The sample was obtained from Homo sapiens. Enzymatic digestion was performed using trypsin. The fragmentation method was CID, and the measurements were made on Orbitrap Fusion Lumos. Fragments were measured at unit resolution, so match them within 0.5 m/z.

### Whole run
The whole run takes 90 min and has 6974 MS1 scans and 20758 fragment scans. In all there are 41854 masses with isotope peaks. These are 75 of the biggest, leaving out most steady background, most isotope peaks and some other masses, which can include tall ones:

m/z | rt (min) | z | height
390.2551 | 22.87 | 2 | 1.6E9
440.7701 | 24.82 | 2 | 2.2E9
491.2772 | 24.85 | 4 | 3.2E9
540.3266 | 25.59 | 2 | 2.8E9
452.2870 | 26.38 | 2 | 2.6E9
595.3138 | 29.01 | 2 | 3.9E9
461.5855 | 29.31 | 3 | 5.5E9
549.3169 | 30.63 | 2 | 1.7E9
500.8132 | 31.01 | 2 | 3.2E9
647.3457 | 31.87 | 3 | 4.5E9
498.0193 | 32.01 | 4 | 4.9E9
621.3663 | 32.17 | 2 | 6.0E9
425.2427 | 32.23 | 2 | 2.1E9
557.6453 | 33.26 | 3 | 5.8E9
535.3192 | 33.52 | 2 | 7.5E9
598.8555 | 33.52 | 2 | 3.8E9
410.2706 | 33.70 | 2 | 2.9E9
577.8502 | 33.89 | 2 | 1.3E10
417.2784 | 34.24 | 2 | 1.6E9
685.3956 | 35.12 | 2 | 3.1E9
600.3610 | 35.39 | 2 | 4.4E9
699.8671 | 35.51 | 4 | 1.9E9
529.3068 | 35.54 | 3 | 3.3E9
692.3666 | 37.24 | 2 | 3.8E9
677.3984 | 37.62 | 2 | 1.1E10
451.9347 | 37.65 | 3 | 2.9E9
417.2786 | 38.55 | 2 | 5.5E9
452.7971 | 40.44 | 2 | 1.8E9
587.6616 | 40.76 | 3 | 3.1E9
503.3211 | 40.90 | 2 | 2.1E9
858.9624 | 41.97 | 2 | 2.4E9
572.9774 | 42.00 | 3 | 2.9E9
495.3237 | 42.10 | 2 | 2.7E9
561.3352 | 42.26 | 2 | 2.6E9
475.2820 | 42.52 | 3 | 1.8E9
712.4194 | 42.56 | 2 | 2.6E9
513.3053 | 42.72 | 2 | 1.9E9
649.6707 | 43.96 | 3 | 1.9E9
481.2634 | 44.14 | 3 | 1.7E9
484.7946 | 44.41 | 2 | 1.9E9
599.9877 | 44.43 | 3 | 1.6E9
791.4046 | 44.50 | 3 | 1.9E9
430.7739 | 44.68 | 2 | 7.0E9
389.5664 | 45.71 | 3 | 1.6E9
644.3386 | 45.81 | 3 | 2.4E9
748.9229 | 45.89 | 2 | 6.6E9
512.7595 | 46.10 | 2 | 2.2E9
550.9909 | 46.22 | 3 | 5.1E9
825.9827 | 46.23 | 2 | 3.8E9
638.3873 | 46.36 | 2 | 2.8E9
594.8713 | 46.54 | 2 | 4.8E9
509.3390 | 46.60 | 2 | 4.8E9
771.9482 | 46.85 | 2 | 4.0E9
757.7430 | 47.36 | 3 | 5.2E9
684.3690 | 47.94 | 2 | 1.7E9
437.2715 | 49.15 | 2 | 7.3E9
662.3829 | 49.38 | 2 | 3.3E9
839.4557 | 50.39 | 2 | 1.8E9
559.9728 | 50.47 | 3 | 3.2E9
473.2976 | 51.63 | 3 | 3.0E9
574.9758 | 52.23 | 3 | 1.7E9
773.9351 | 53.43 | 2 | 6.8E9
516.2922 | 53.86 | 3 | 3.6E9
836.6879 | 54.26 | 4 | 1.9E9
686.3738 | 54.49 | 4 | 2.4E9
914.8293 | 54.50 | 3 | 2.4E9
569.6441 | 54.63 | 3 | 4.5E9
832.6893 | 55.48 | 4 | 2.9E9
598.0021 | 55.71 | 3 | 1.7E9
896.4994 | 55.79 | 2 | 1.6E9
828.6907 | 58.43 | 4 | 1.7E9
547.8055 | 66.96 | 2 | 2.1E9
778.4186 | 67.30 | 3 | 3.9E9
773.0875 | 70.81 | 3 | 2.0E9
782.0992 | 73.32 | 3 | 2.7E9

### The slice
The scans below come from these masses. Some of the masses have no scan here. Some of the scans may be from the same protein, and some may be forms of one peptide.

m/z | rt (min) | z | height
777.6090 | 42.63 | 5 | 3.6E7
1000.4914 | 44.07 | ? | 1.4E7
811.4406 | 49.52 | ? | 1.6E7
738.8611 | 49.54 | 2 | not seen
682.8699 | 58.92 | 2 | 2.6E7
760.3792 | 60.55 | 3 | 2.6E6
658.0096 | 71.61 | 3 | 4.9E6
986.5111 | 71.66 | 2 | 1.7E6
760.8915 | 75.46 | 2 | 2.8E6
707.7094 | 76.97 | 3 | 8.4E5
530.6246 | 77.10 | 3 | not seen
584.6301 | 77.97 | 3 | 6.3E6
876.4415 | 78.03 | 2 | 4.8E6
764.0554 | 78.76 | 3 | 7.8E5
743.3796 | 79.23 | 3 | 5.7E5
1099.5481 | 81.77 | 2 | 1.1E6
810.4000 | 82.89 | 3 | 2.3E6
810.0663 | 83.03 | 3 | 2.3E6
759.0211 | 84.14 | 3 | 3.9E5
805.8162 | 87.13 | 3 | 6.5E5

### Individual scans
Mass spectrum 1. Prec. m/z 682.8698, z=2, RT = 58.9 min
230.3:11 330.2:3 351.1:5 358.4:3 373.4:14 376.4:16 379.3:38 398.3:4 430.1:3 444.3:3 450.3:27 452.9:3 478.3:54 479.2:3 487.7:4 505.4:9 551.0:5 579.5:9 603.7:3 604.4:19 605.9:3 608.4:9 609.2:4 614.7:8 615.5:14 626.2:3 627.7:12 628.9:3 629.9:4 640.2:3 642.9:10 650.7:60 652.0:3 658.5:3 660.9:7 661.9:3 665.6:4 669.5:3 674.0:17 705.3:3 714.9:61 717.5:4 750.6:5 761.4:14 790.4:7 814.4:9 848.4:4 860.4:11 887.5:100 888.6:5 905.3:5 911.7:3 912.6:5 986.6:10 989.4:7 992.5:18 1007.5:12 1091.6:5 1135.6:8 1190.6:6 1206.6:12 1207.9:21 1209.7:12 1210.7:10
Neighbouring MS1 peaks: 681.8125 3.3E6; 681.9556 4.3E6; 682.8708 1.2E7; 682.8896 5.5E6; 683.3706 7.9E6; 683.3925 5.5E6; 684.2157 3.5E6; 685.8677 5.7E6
Sequence: [+229.1629]-C[+45.9877]VPGEVEK[+229.1629], 98%
Protein: Nidogen-1 (NID1, P14543)
Assignments: {"a1": 351.1, "y1": 376.4, "b1": 379.3, "y6++": 444.3, "a2": 450.3, "b2": 478.3, "b2 isotope": 479.2, "y2": 505.4, "y3": 604.4, "precursor-H2O++": 674.0, "b5": 761.4, "y5": 790.4, "b6": 860.4, "y6": 887.5, "y6 isotope": 888.6, "y7": 986.6, "b7": 989.4}

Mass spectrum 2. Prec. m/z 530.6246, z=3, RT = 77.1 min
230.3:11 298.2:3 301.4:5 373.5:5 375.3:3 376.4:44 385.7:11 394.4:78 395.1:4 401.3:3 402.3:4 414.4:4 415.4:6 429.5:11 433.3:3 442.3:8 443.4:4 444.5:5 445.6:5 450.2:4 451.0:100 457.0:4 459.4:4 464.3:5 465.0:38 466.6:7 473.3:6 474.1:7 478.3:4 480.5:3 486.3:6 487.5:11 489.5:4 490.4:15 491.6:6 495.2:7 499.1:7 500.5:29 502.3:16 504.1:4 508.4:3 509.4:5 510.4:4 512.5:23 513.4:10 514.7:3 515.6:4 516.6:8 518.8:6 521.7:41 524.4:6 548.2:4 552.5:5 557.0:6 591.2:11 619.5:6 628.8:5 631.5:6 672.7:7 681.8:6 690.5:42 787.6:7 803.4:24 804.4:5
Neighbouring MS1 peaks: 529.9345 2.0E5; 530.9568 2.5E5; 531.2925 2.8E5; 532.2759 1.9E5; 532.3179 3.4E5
Sequence: AGVTC[+45.9877]IVLPAENK[+229.1629], 99%
Protein: Lon protease homolog, mitochondrial (LONP1, P36776)
Assignments: {"y1": 376.4, "y5++": 394.4, "y6++ or b9++": 451.0, "b5": 478.3, "y2": 490.4, "y7++": 500.5, "b6": 591.2, "y3": 619.5, "y4": 690.5, "y5": 787.6, "b8": 803.4, "b8 isotope": 804.4}

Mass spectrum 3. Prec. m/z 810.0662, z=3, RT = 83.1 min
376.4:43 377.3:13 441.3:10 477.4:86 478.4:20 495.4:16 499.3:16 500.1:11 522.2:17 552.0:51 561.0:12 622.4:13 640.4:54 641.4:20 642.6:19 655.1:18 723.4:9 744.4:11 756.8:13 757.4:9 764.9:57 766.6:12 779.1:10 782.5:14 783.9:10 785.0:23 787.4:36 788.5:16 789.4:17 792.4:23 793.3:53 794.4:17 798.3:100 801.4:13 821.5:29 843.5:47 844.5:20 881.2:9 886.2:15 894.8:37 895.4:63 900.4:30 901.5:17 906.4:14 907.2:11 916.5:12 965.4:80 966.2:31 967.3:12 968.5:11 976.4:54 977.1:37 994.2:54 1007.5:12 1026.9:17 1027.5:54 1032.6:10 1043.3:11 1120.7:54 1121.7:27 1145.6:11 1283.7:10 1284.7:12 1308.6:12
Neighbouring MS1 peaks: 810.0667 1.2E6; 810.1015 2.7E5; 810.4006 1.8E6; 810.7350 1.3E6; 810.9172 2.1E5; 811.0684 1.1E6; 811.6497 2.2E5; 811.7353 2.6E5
Sequence: [+229.1629]-VC[+45.9877]PTTETIYNDEFYTK[+229.1629], 99%
Protein: Ubiquitin-like modifier-activating enzyme 6 (UBA6, A0AVT1)
Assignments: {"y1": 376.4, "y1 isotope": 377.3, "y2": 477.4, "b8-H2O++": 552.0, "b8++": 561.0, "y3-H2O": 622.4, "y3": 640.4, "y3 isotope": 641.4, "y8++": 655.1, "b11++": 756.8, "y4": 787.4, "y4 isotope": 788.5, "b12++": 821.5, "b13-H2O++": 886.2, "b13++": 894.8, "b6": 906.4, "b6 isotope": 907.2, "y5": 916.5, "b14++ or y14++": 976.4, "b7": 1007.5, "b8": 1120.7, "b8 isotope": 1121.7, "y7": 1145.6, "b9": 1283.7, "y8": 1308.6}

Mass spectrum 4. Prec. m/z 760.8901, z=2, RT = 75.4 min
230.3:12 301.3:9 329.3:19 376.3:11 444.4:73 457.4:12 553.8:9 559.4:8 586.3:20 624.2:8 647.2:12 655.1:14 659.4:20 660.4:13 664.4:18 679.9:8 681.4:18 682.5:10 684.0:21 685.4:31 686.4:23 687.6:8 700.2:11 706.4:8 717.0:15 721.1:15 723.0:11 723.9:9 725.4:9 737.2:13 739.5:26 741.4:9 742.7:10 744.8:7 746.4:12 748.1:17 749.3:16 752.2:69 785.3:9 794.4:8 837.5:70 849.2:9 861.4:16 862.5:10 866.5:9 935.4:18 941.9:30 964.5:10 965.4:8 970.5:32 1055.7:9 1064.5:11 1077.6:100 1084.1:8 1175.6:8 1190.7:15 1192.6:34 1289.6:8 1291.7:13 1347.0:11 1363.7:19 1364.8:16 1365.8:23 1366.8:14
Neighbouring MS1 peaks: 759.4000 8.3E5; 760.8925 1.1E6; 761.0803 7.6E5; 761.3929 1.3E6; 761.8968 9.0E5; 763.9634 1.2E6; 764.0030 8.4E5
Sequence: [+229.1629]-VQENC[+45.9877]IDLVGR, 99%
Protein: Splicing factor 3B subunit 1 (SF3B1, O75533)
Assignments: {"a1": 301.3, "b1": 329.3, "y4": 444.4, "b2": 457.4, "y5": 559.4, "b3": 586.3, "b4": 700.2, "precursor-H2O++": 752.2, "b5": 849.2, "y8": 935.4, "y9": 1064.5, "b7": 1077.6, "y10-NH3": 1175.6, "b8": 1190.7, "y10": 1192.6, "b9": 1289.6}

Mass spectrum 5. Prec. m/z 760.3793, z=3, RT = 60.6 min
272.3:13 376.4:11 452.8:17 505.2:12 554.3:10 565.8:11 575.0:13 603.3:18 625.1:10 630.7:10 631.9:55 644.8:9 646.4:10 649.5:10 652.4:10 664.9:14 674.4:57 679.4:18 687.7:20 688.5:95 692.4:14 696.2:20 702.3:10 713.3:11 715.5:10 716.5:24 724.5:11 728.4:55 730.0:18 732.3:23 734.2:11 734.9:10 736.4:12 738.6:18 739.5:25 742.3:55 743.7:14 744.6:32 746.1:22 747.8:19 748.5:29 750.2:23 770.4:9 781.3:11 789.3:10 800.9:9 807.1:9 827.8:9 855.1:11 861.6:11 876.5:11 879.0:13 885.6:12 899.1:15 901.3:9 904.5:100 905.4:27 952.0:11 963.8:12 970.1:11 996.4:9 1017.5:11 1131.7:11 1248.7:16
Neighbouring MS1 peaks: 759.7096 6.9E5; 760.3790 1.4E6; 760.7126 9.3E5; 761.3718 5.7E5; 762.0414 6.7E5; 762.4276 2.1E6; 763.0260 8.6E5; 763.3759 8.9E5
Sequence: [+229.1629]-YVC[+45.9877]EGPSHGGLPGASSEK[+229.1629], 99%
Protein: Nuclear factor NF-kappa-B p105 subunit (NFKB1, P19838)
Assignments: {"y1": 376.4, "y12+++ or y7++": 452.8, "y2": 505.2, "b8++": 575.0, "b9++": 603.3, "b10++": 631.9, "y4": 679.4, "b11++": 688.5, "a4": 742.3, "y5": 750.2, "b4": 770.4, "b14++": 800.9, "y7": 904.5, "y7 isotope": 905.4, "y8": 1017.5, "y10": 1131.7}

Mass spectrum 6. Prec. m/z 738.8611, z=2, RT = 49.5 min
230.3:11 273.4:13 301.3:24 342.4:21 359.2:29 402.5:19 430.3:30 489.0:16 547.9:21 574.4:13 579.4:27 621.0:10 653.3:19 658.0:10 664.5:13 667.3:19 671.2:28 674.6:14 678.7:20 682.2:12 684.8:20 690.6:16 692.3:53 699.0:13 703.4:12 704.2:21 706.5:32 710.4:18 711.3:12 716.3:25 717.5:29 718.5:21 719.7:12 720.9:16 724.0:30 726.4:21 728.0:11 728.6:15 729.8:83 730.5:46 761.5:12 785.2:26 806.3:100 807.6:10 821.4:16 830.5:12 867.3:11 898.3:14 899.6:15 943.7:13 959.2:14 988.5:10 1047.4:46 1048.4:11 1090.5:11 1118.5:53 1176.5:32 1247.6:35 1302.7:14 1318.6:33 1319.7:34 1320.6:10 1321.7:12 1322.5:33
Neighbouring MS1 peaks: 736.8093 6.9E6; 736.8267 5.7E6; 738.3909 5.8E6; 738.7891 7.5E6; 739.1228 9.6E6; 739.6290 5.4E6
Sequence: [+229.1629]-AEC[+45.9877]LNPSQPSR, 99%
Protein: Nidogen-1 (NID1, P14543)
Assignments: {"b1": 301.3, "y3": 359.2, "b2": 430.3, "y5": 574.4, "y6-H2O": 653.3, "y6": 671.2, "b4": 692.3, "precursor-H2O++": 729.8, "b5": 806.3, "y8": 898.3, "y9": 1047.4, "y9 isotope": 1048.4, "a8": 1090.5, "b8": 1118.5, "y10": 1176.5, "b10": 1302.7}

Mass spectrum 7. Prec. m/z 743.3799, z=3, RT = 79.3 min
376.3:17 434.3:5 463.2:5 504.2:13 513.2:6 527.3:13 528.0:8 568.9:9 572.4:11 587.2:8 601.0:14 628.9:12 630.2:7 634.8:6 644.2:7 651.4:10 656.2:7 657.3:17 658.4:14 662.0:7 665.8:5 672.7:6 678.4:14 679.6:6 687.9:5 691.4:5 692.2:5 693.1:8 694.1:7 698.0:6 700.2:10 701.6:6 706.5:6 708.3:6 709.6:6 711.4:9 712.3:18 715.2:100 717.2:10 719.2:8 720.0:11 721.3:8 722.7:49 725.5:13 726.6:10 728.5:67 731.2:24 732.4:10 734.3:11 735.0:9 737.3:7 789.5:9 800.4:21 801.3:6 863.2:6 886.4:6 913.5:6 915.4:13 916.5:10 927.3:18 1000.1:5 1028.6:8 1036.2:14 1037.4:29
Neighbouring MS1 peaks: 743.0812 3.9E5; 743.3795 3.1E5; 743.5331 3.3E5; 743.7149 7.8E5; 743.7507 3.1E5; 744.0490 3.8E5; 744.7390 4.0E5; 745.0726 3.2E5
Sequence: [+229.1629]-ARPPSEGEFIDC[+45.9877]FQK[+229.1629], 99%
Protein: Epidermal growth factor receptor kinase substrate 8-like protein 2 (EPS8L2, Q9H6S3)
Assignments: {"y1": 376.3, "b6++": 434.3, "y2": 504.2, "b8++": 527.3, "b9++": 601.0, "y3 or b4": 651.4, "b10++": 657.3, "b11++": 715.2, "y11++ or b12++": 789.5, "y4": 800.4, "y4 isotope": 801.3, "y13++": 886.4, "y5": 915.4, "b14++": 927.3, "y6": 1028.6}

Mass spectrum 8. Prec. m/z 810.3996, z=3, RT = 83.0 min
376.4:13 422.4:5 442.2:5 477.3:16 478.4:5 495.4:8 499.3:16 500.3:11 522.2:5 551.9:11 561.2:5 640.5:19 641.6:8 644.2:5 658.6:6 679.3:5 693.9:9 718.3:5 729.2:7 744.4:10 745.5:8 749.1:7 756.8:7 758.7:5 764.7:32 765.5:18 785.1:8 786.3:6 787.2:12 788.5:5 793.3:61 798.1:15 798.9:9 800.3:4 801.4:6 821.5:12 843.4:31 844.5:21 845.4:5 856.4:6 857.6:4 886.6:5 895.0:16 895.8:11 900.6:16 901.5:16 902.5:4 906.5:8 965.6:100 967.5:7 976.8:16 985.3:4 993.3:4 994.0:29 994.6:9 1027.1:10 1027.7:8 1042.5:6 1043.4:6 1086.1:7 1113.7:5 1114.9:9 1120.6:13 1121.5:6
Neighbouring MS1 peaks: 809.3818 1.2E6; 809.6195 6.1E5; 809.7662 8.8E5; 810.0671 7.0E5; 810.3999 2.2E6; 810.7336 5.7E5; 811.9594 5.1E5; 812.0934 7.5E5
Sequence: [+229.1629]-VC[+45.9877]PTTETIYNDEFYTK[+229.1629] as its M+1 isotope, 90%
Protein: Ubiquitin-like modifier-activating enzyme 6 (UBA6, A0AVT1)
Assignments: {"y1": 376.4, "y2": 477.3, "b8-H2O++": 551.9, "y3": 640.5, "y3 isotope": 641.6, "b12++": 821.5, "b13++": 895.0, "b6": 906.5, "b15++": 1027.1, "b8": 1120.6, "b8 isotope": 1121.5}

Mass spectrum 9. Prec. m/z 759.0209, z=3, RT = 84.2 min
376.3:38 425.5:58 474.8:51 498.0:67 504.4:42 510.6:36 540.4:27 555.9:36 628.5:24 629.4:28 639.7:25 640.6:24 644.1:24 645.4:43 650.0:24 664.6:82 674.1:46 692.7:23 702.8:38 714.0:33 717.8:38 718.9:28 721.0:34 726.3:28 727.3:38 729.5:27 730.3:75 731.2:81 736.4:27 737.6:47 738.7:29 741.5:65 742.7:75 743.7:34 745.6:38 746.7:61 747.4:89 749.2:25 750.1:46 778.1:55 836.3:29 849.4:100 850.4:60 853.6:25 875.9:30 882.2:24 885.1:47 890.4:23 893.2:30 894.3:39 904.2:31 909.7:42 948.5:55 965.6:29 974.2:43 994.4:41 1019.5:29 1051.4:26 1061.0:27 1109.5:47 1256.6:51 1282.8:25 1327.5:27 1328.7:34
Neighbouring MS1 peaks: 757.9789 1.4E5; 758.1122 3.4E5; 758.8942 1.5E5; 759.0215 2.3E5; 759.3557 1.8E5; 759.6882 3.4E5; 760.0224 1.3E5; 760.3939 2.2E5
Sequence: [+229.1629]-AFTDNAVAFDTGFC[+45.9877]HVER, 99%
Protein: DNA repair endonuclease XPF (ERCC4, Q92889)
Assignments: {"y4": 540.4, "y11++": 664.6, "y12++": 714.0, "y13++": 749.2, "y6": 836.3, "b6": 849.4, "b6 isotope": 850.4, "y7": 893.2, "b7": 948.5, "y8": 994.4, "b8": 1019.5, "b17++": 1051.4, "y9": 1109.5, "y10": 1256.6, "y11": 1327.5}

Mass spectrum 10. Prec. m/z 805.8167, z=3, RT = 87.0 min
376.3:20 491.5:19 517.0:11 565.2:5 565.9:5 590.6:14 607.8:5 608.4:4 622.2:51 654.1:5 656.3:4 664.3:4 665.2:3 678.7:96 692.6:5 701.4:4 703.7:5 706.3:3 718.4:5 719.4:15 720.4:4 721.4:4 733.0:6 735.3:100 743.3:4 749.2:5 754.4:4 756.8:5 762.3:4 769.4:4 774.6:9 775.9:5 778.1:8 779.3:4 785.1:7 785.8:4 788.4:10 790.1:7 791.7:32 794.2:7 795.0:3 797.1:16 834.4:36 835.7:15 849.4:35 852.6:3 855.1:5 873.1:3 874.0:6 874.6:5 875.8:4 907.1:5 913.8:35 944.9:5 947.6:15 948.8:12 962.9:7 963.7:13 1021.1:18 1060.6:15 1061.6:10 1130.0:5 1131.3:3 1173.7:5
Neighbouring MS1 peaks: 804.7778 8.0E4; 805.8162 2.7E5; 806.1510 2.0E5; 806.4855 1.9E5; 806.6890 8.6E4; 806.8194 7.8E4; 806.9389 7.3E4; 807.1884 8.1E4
Sequence: [+229.1629]-TK[+229.1629]TENPLILIDEVDK[+229.1629], 99%
Protein: Lon protease homolog, mitochondrial (LONP1, P36776)
Assignments: {"y1": 376.3, "y2": 491.5, "b5++": 517.0, "y3": 590.6, "b7++": 622.2, "b8++": 678.7, "y10++": 692.6, "y4-H2O": 701.4, "y4": 719.4, "y4 isotope": 720.4, "b9++": 735.3, "b10++": 791.7, "y5": 834.4, "b11++": 849.4, "b12++": 913.8, "y6": 947.6, "b14++": 1021.1, "y7": 1060.6, "y7 isotope": 1061.6, "y8": 1173.7}

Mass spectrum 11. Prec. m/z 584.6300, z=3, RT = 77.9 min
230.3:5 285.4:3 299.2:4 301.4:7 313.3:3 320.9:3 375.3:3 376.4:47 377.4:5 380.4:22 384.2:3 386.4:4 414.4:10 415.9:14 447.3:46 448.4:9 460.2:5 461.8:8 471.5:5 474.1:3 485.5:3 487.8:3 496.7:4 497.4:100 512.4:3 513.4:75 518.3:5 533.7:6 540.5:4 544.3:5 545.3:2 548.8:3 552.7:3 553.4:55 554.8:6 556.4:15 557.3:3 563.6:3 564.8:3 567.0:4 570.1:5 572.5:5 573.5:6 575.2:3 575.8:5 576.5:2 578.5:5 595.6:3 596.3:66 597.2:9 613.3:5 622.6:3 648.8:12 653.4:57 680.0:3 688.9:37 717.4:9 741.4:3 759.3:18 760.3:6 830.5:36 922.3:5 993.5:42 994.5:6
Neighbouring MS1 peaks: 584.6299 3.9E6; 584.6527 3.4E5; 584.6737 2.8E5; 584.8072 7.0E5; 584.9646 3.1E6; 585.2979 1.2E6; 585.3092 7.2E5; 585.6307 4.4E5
Sequence: [+229.1629]-AEDTALYYC[+45.9877]AK[+229.1629], 99%
Protein: Immunoglobulin heavy variable 3-43D (IGHV3-43D, P0DP04) (or a close relative)
Assignments: {"y1": 376.4, "y1 isotope": 377.4, "y4++": 380.4, "b6++": 415.9, "y2": 447.3, "y2 isotope": 448.4, "y5++": 461.8, "b7++": 497.4, "y6++": 518.3, "y3": 596.3, "y3 isotope": 597.2, "b9++": 653.4, "b10++": 688.9, "b5": 717.4, "y4": 759.3, "y4 isotope": 760.3, "b6": 830.5, "y5": 922.3, "b7": 993.5, "b7 isotope": 994.5}

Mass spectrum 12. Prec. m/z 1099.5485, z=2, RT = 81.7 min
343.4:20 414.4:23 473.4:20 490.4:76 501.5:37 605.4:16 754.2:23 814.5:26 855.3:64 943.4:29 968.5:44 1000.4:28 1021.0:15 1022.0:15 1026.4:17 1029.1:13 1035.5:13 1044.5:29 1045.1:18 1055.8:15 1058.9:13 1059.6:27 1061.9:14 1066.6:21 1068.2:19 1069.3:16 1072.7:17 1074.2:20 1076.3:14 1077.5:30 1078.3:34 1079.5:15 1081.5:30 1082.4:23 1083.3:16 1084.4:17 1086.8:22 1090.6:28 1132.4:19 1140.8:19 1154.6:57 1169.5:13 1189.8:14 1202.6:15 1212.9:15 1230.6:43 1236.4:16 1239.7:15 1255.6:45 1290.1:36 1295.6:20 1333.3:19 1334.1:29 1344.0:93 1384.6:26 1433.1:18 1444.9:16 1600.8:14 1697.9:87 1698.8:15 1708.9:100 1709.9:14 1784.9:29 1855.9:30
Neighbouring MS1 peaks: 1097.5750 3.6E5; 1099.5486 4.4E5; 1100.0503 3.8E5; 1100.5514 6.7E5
Sequence: [+229.1629]-LASPSEETWITC[+45.9877]DNK[+229.1629], 99%
Protein: Scavenger receptor cysteine-rich type 1 protein M130 (CD163, Q86VB7)
Assignments: {"b1": 343.4, "b2": 414.4, "a3 or y2-NH3": 473.4, "y2": 490.4, "b3": 501.5, "y3": 605.4, "y4": 754.2, "b6": 814.5, "y5": 855.3, "b7": 943.4, "y6": 968.5, "b8": 1044.5, "precursor-H2O++": 1090.6, "y7": 1154.6, "a9": 1202.6, "b9": 1230.6, "y8": 1255.6, "b10": 1344.0, "y9": 1384.6, "b11": 1444.9, "y11": 1600.8, "y12": 1697.9, "y12 isotope": 1698.8, "b13": 1708.9, "b13 isotope": 1709.9, "y13": 1784.9, "y14": 1855.9}

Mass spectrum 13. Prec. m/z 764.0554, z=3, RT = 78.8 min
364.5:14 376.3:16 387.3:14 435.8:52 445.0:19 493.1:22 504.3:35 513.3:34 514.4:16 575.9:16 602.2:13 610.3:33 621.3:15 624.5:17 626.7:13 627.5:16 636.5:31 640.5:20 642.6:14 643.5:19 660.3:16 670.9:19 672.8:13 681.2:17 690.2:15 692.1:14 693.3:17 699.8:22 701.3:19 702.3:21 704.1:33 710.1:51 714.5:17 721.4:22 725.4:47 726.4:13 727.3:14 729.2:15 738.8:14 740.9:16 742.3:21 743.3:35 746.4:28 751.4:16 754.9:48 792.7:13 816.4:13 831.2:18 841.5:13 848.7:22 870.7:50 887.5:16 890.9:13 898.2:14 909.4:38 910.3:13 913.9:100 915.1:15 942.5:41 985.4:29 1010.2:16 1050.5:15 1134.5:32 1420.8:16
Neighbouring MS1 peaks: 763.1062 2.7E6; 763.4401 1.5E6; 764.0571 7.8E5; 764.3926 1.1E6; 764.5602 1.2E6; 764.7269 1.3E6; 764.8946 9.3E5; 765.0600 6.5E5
Sequence: [+229.1629]-NAVIVDTTIC[+45.9877]DPHYNLAR, 99%
Protein: General transcription factor 3C polypeptide 1 (GTF3C1, Q12789)
Assignments: {"a2 or y6++": 387.3, "y7++": 435.8, "b4-NH3": 610.3, "y10++": 624.5, "b4": 627.5, "y5": 636.5, "y12++": 725.4, "b6": 841.5, "y7": 870.7, "b14++": 909.4, "b7": 942.5, "y8": 985.4, "y9": 1134.5, "b11": 1420.8}

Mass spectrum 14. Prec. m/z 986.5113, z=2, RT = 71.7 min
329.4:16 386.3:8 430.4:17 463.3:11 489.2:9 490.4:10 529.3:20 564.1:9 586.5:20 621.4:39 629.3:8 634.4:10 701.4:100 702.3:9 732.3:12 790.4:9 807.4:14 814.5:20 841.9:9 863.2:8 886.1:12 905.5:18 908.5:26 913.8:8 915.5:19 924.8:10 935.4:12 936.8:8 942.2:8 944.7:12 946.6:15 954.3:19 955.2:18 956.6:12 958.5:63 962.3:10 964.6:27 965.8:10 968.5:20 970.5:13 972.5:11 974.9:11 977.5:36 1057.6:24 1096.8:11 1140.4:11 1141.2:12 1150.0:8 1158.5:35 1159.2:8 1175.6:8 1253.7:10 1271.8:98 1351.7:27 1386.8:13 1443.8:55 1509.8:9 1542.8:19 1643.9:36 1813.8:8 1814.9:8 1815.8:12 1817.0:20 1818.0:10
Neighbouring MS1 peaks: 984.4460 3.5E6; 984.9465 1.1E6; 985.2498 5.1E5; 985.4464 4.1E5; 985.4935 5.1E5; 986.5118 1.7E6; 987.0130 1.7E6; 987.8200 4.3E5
Sequence: [+229.1629]-VTVGDITC[+45.9877]TGEGTSK[+229.1629], 99%
Protein: Interferon-inducible double-stranded RNA-dependent protein kinase activator A (PRKRA, O75569)
Assignments: {"b1": 329.4, "b2": 430.4, "y2": 463.3, "b3": 529.3, "b4": 586.5, "y4": 621.4, "b5": 701.4, "b5 isotope": 702.3, "y6-NH3": 790.4, "y6": 807.4, "b6": 814.5, "y7": 908.5, "b7": 915.5, "precursor-H2O++": 977.5, "y8": 1057.6, "y9": 1158.5, "y10-H2O": 1253.7, "y10": 1271.8, "b11": 1351.7, "y11": 1386.8, "y12": 1443.8, "b13": 1509.8, "y13": 1542.8, "y14": 1643.9}

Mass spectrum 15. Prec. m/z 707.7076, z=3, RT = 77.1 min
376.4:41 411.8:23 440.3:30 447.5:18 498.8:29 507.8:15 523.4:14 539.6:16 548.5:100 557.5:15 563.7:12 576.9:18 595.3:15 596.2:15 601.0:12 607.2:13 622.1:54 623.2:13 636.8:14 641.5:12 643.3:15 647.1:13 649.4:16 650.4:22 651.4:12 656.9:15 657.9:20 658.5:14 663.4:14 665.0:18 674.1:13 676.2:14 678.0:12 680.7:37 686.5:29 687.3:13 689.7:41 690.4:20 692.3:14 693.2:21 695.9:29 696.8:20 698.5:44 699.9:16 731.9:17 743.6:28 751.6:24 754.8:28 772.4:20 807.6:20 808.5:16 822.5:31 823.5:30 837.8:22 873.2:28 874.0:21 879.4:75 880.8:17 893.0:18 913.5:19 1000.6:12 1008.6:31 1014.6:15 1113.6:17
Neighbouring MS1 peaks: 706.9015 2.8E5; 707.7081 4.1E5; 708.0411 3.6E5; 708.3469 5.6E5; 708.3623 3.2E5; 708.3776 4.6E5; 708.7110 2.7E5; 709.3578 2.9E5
Sequence: [+229.1629]-GAGTGGLGLTVEGPC[+45.9877]EAK[+229.1629], 90%
Protein: Filamin-B (FLNB, O75369) (or a close relative)
Assignments: {"y1": 376.4, "y5++": 411.8, "y2": 447.5, "b11-H2O++": 548.5, "b11++": 557.5, "b12++": 622.1, "b13++": 650.4, "y11++": 689.7, "b7": 743.6, "y5": 822.5, "y6": 879.4, "y7": 1008.6, "b10": 1014.6}

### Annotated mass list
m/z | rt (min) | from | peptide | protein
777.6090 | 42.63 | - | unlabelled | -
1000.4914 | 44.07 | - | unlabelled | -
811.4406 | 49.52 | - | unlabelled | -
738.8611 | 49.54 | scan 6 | [+229.1629]-AEC[+45.9877]LNPSQPSR | NID1
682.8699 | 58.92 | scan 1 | [+229.1629]-C[+45.9877]VPGEVEK[+229.1629] | NID1
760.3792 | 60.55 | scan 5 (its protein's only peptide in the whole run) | [+229.1629]-YVC[+45.9877]EGPSHGGLPGASSEK[+229.1629] | NFKB1 (rests on one peptide)
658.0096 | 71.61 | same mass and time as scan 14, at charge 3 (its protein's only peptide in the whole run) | [+229.1629]-VTVGDITC[+45.9877]TGEGTSK[+229.1629] | PRKRA (rests on one peptide)
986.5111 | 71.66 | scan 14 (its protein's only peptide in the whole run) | [+229.1629]-VTVGDITC[+45.9877]TGEGTSK[+229.1629] | PRKRA (rests on one peptide)
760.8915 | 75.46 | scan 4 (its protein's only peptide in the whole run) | [+229.1629]-VQENC[+45.9877]IDLVGR | SF3B1 (rests on one peptide)
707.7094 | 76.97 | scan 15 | [+229.1629]-GAGTGGLGLTVEGPC[+45.9877]EAK[+229.1629] | FLNB (or a close relative)
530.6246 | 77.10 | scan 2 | AGVTC[+45.9877]IVLPAENK[+229.1629] | LONP1
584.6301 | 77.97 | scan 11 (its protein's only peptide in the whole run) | [+229.1629]-AEDTALYYC[+45.9877]AK[+229.1629] | IGHV3-43D (or a close relative) (rests on one peptide)
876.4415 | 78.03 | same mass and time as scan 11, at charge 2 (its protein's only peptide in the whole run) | [+229.1629]-AEDTALYYC[+45.9877]AK[+229.1629] | IGHV3-43D (or a close relative) (rests on one peptide)
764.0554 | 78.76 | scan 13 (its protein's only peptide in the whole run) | [+229.1629]-NAVIVDTTIC[+45.9877]DPHYNLAR | GTF3C1 (rests on one peptide)
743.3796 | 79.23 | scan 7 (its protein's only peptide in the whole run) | [+229.1629]-ARPPSEGEFIDC[+45.9877]FQK[+229.1629] | EPS8L2 (rests on one peptide)
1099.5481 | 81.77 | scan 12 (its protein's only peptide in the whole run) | [+229.1629]-LASPSEETWITC[+45.9877]DNK[+229.1629] | CD163 (rests on one peptide)
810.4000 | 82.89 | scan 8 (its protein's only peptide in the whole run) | [+229.1629]-VC[+45.9877]PTTETIYNDEFYTK[+229.1629] as its M+1 isotope | UBA6 (rests on one peptide)
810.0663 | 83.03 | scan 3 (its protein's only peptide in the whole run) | [+229.1629]-VC[+45.9877]PTTETIYNDEFYTK[+229.1629] | UBA6 (rests on one peptide)
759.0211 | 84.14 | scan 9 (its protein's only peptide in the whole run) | [+229.1629]-AFTDNAVAFDTGFC[+45.9877]HVER | ERCC4 (rests on one peptide)
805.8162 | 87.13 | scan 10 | [+229.1629]-TK[+229.1629]TENPLILIDEVDK[+229.1629] | LONP1

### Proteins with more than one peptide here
- Scans 1 and 6: 2 peptides of Nidogen-1 (NID1, P14543). These scans cover residues 839-846 and 1133-1143 of its 1247 residues.
- Scans 2 and 10: 2 peptides of Lon protease homolog, mitochondrial (LONP1, P36776). These scans cover residues 580-594 and 905-917 of its 959 residues.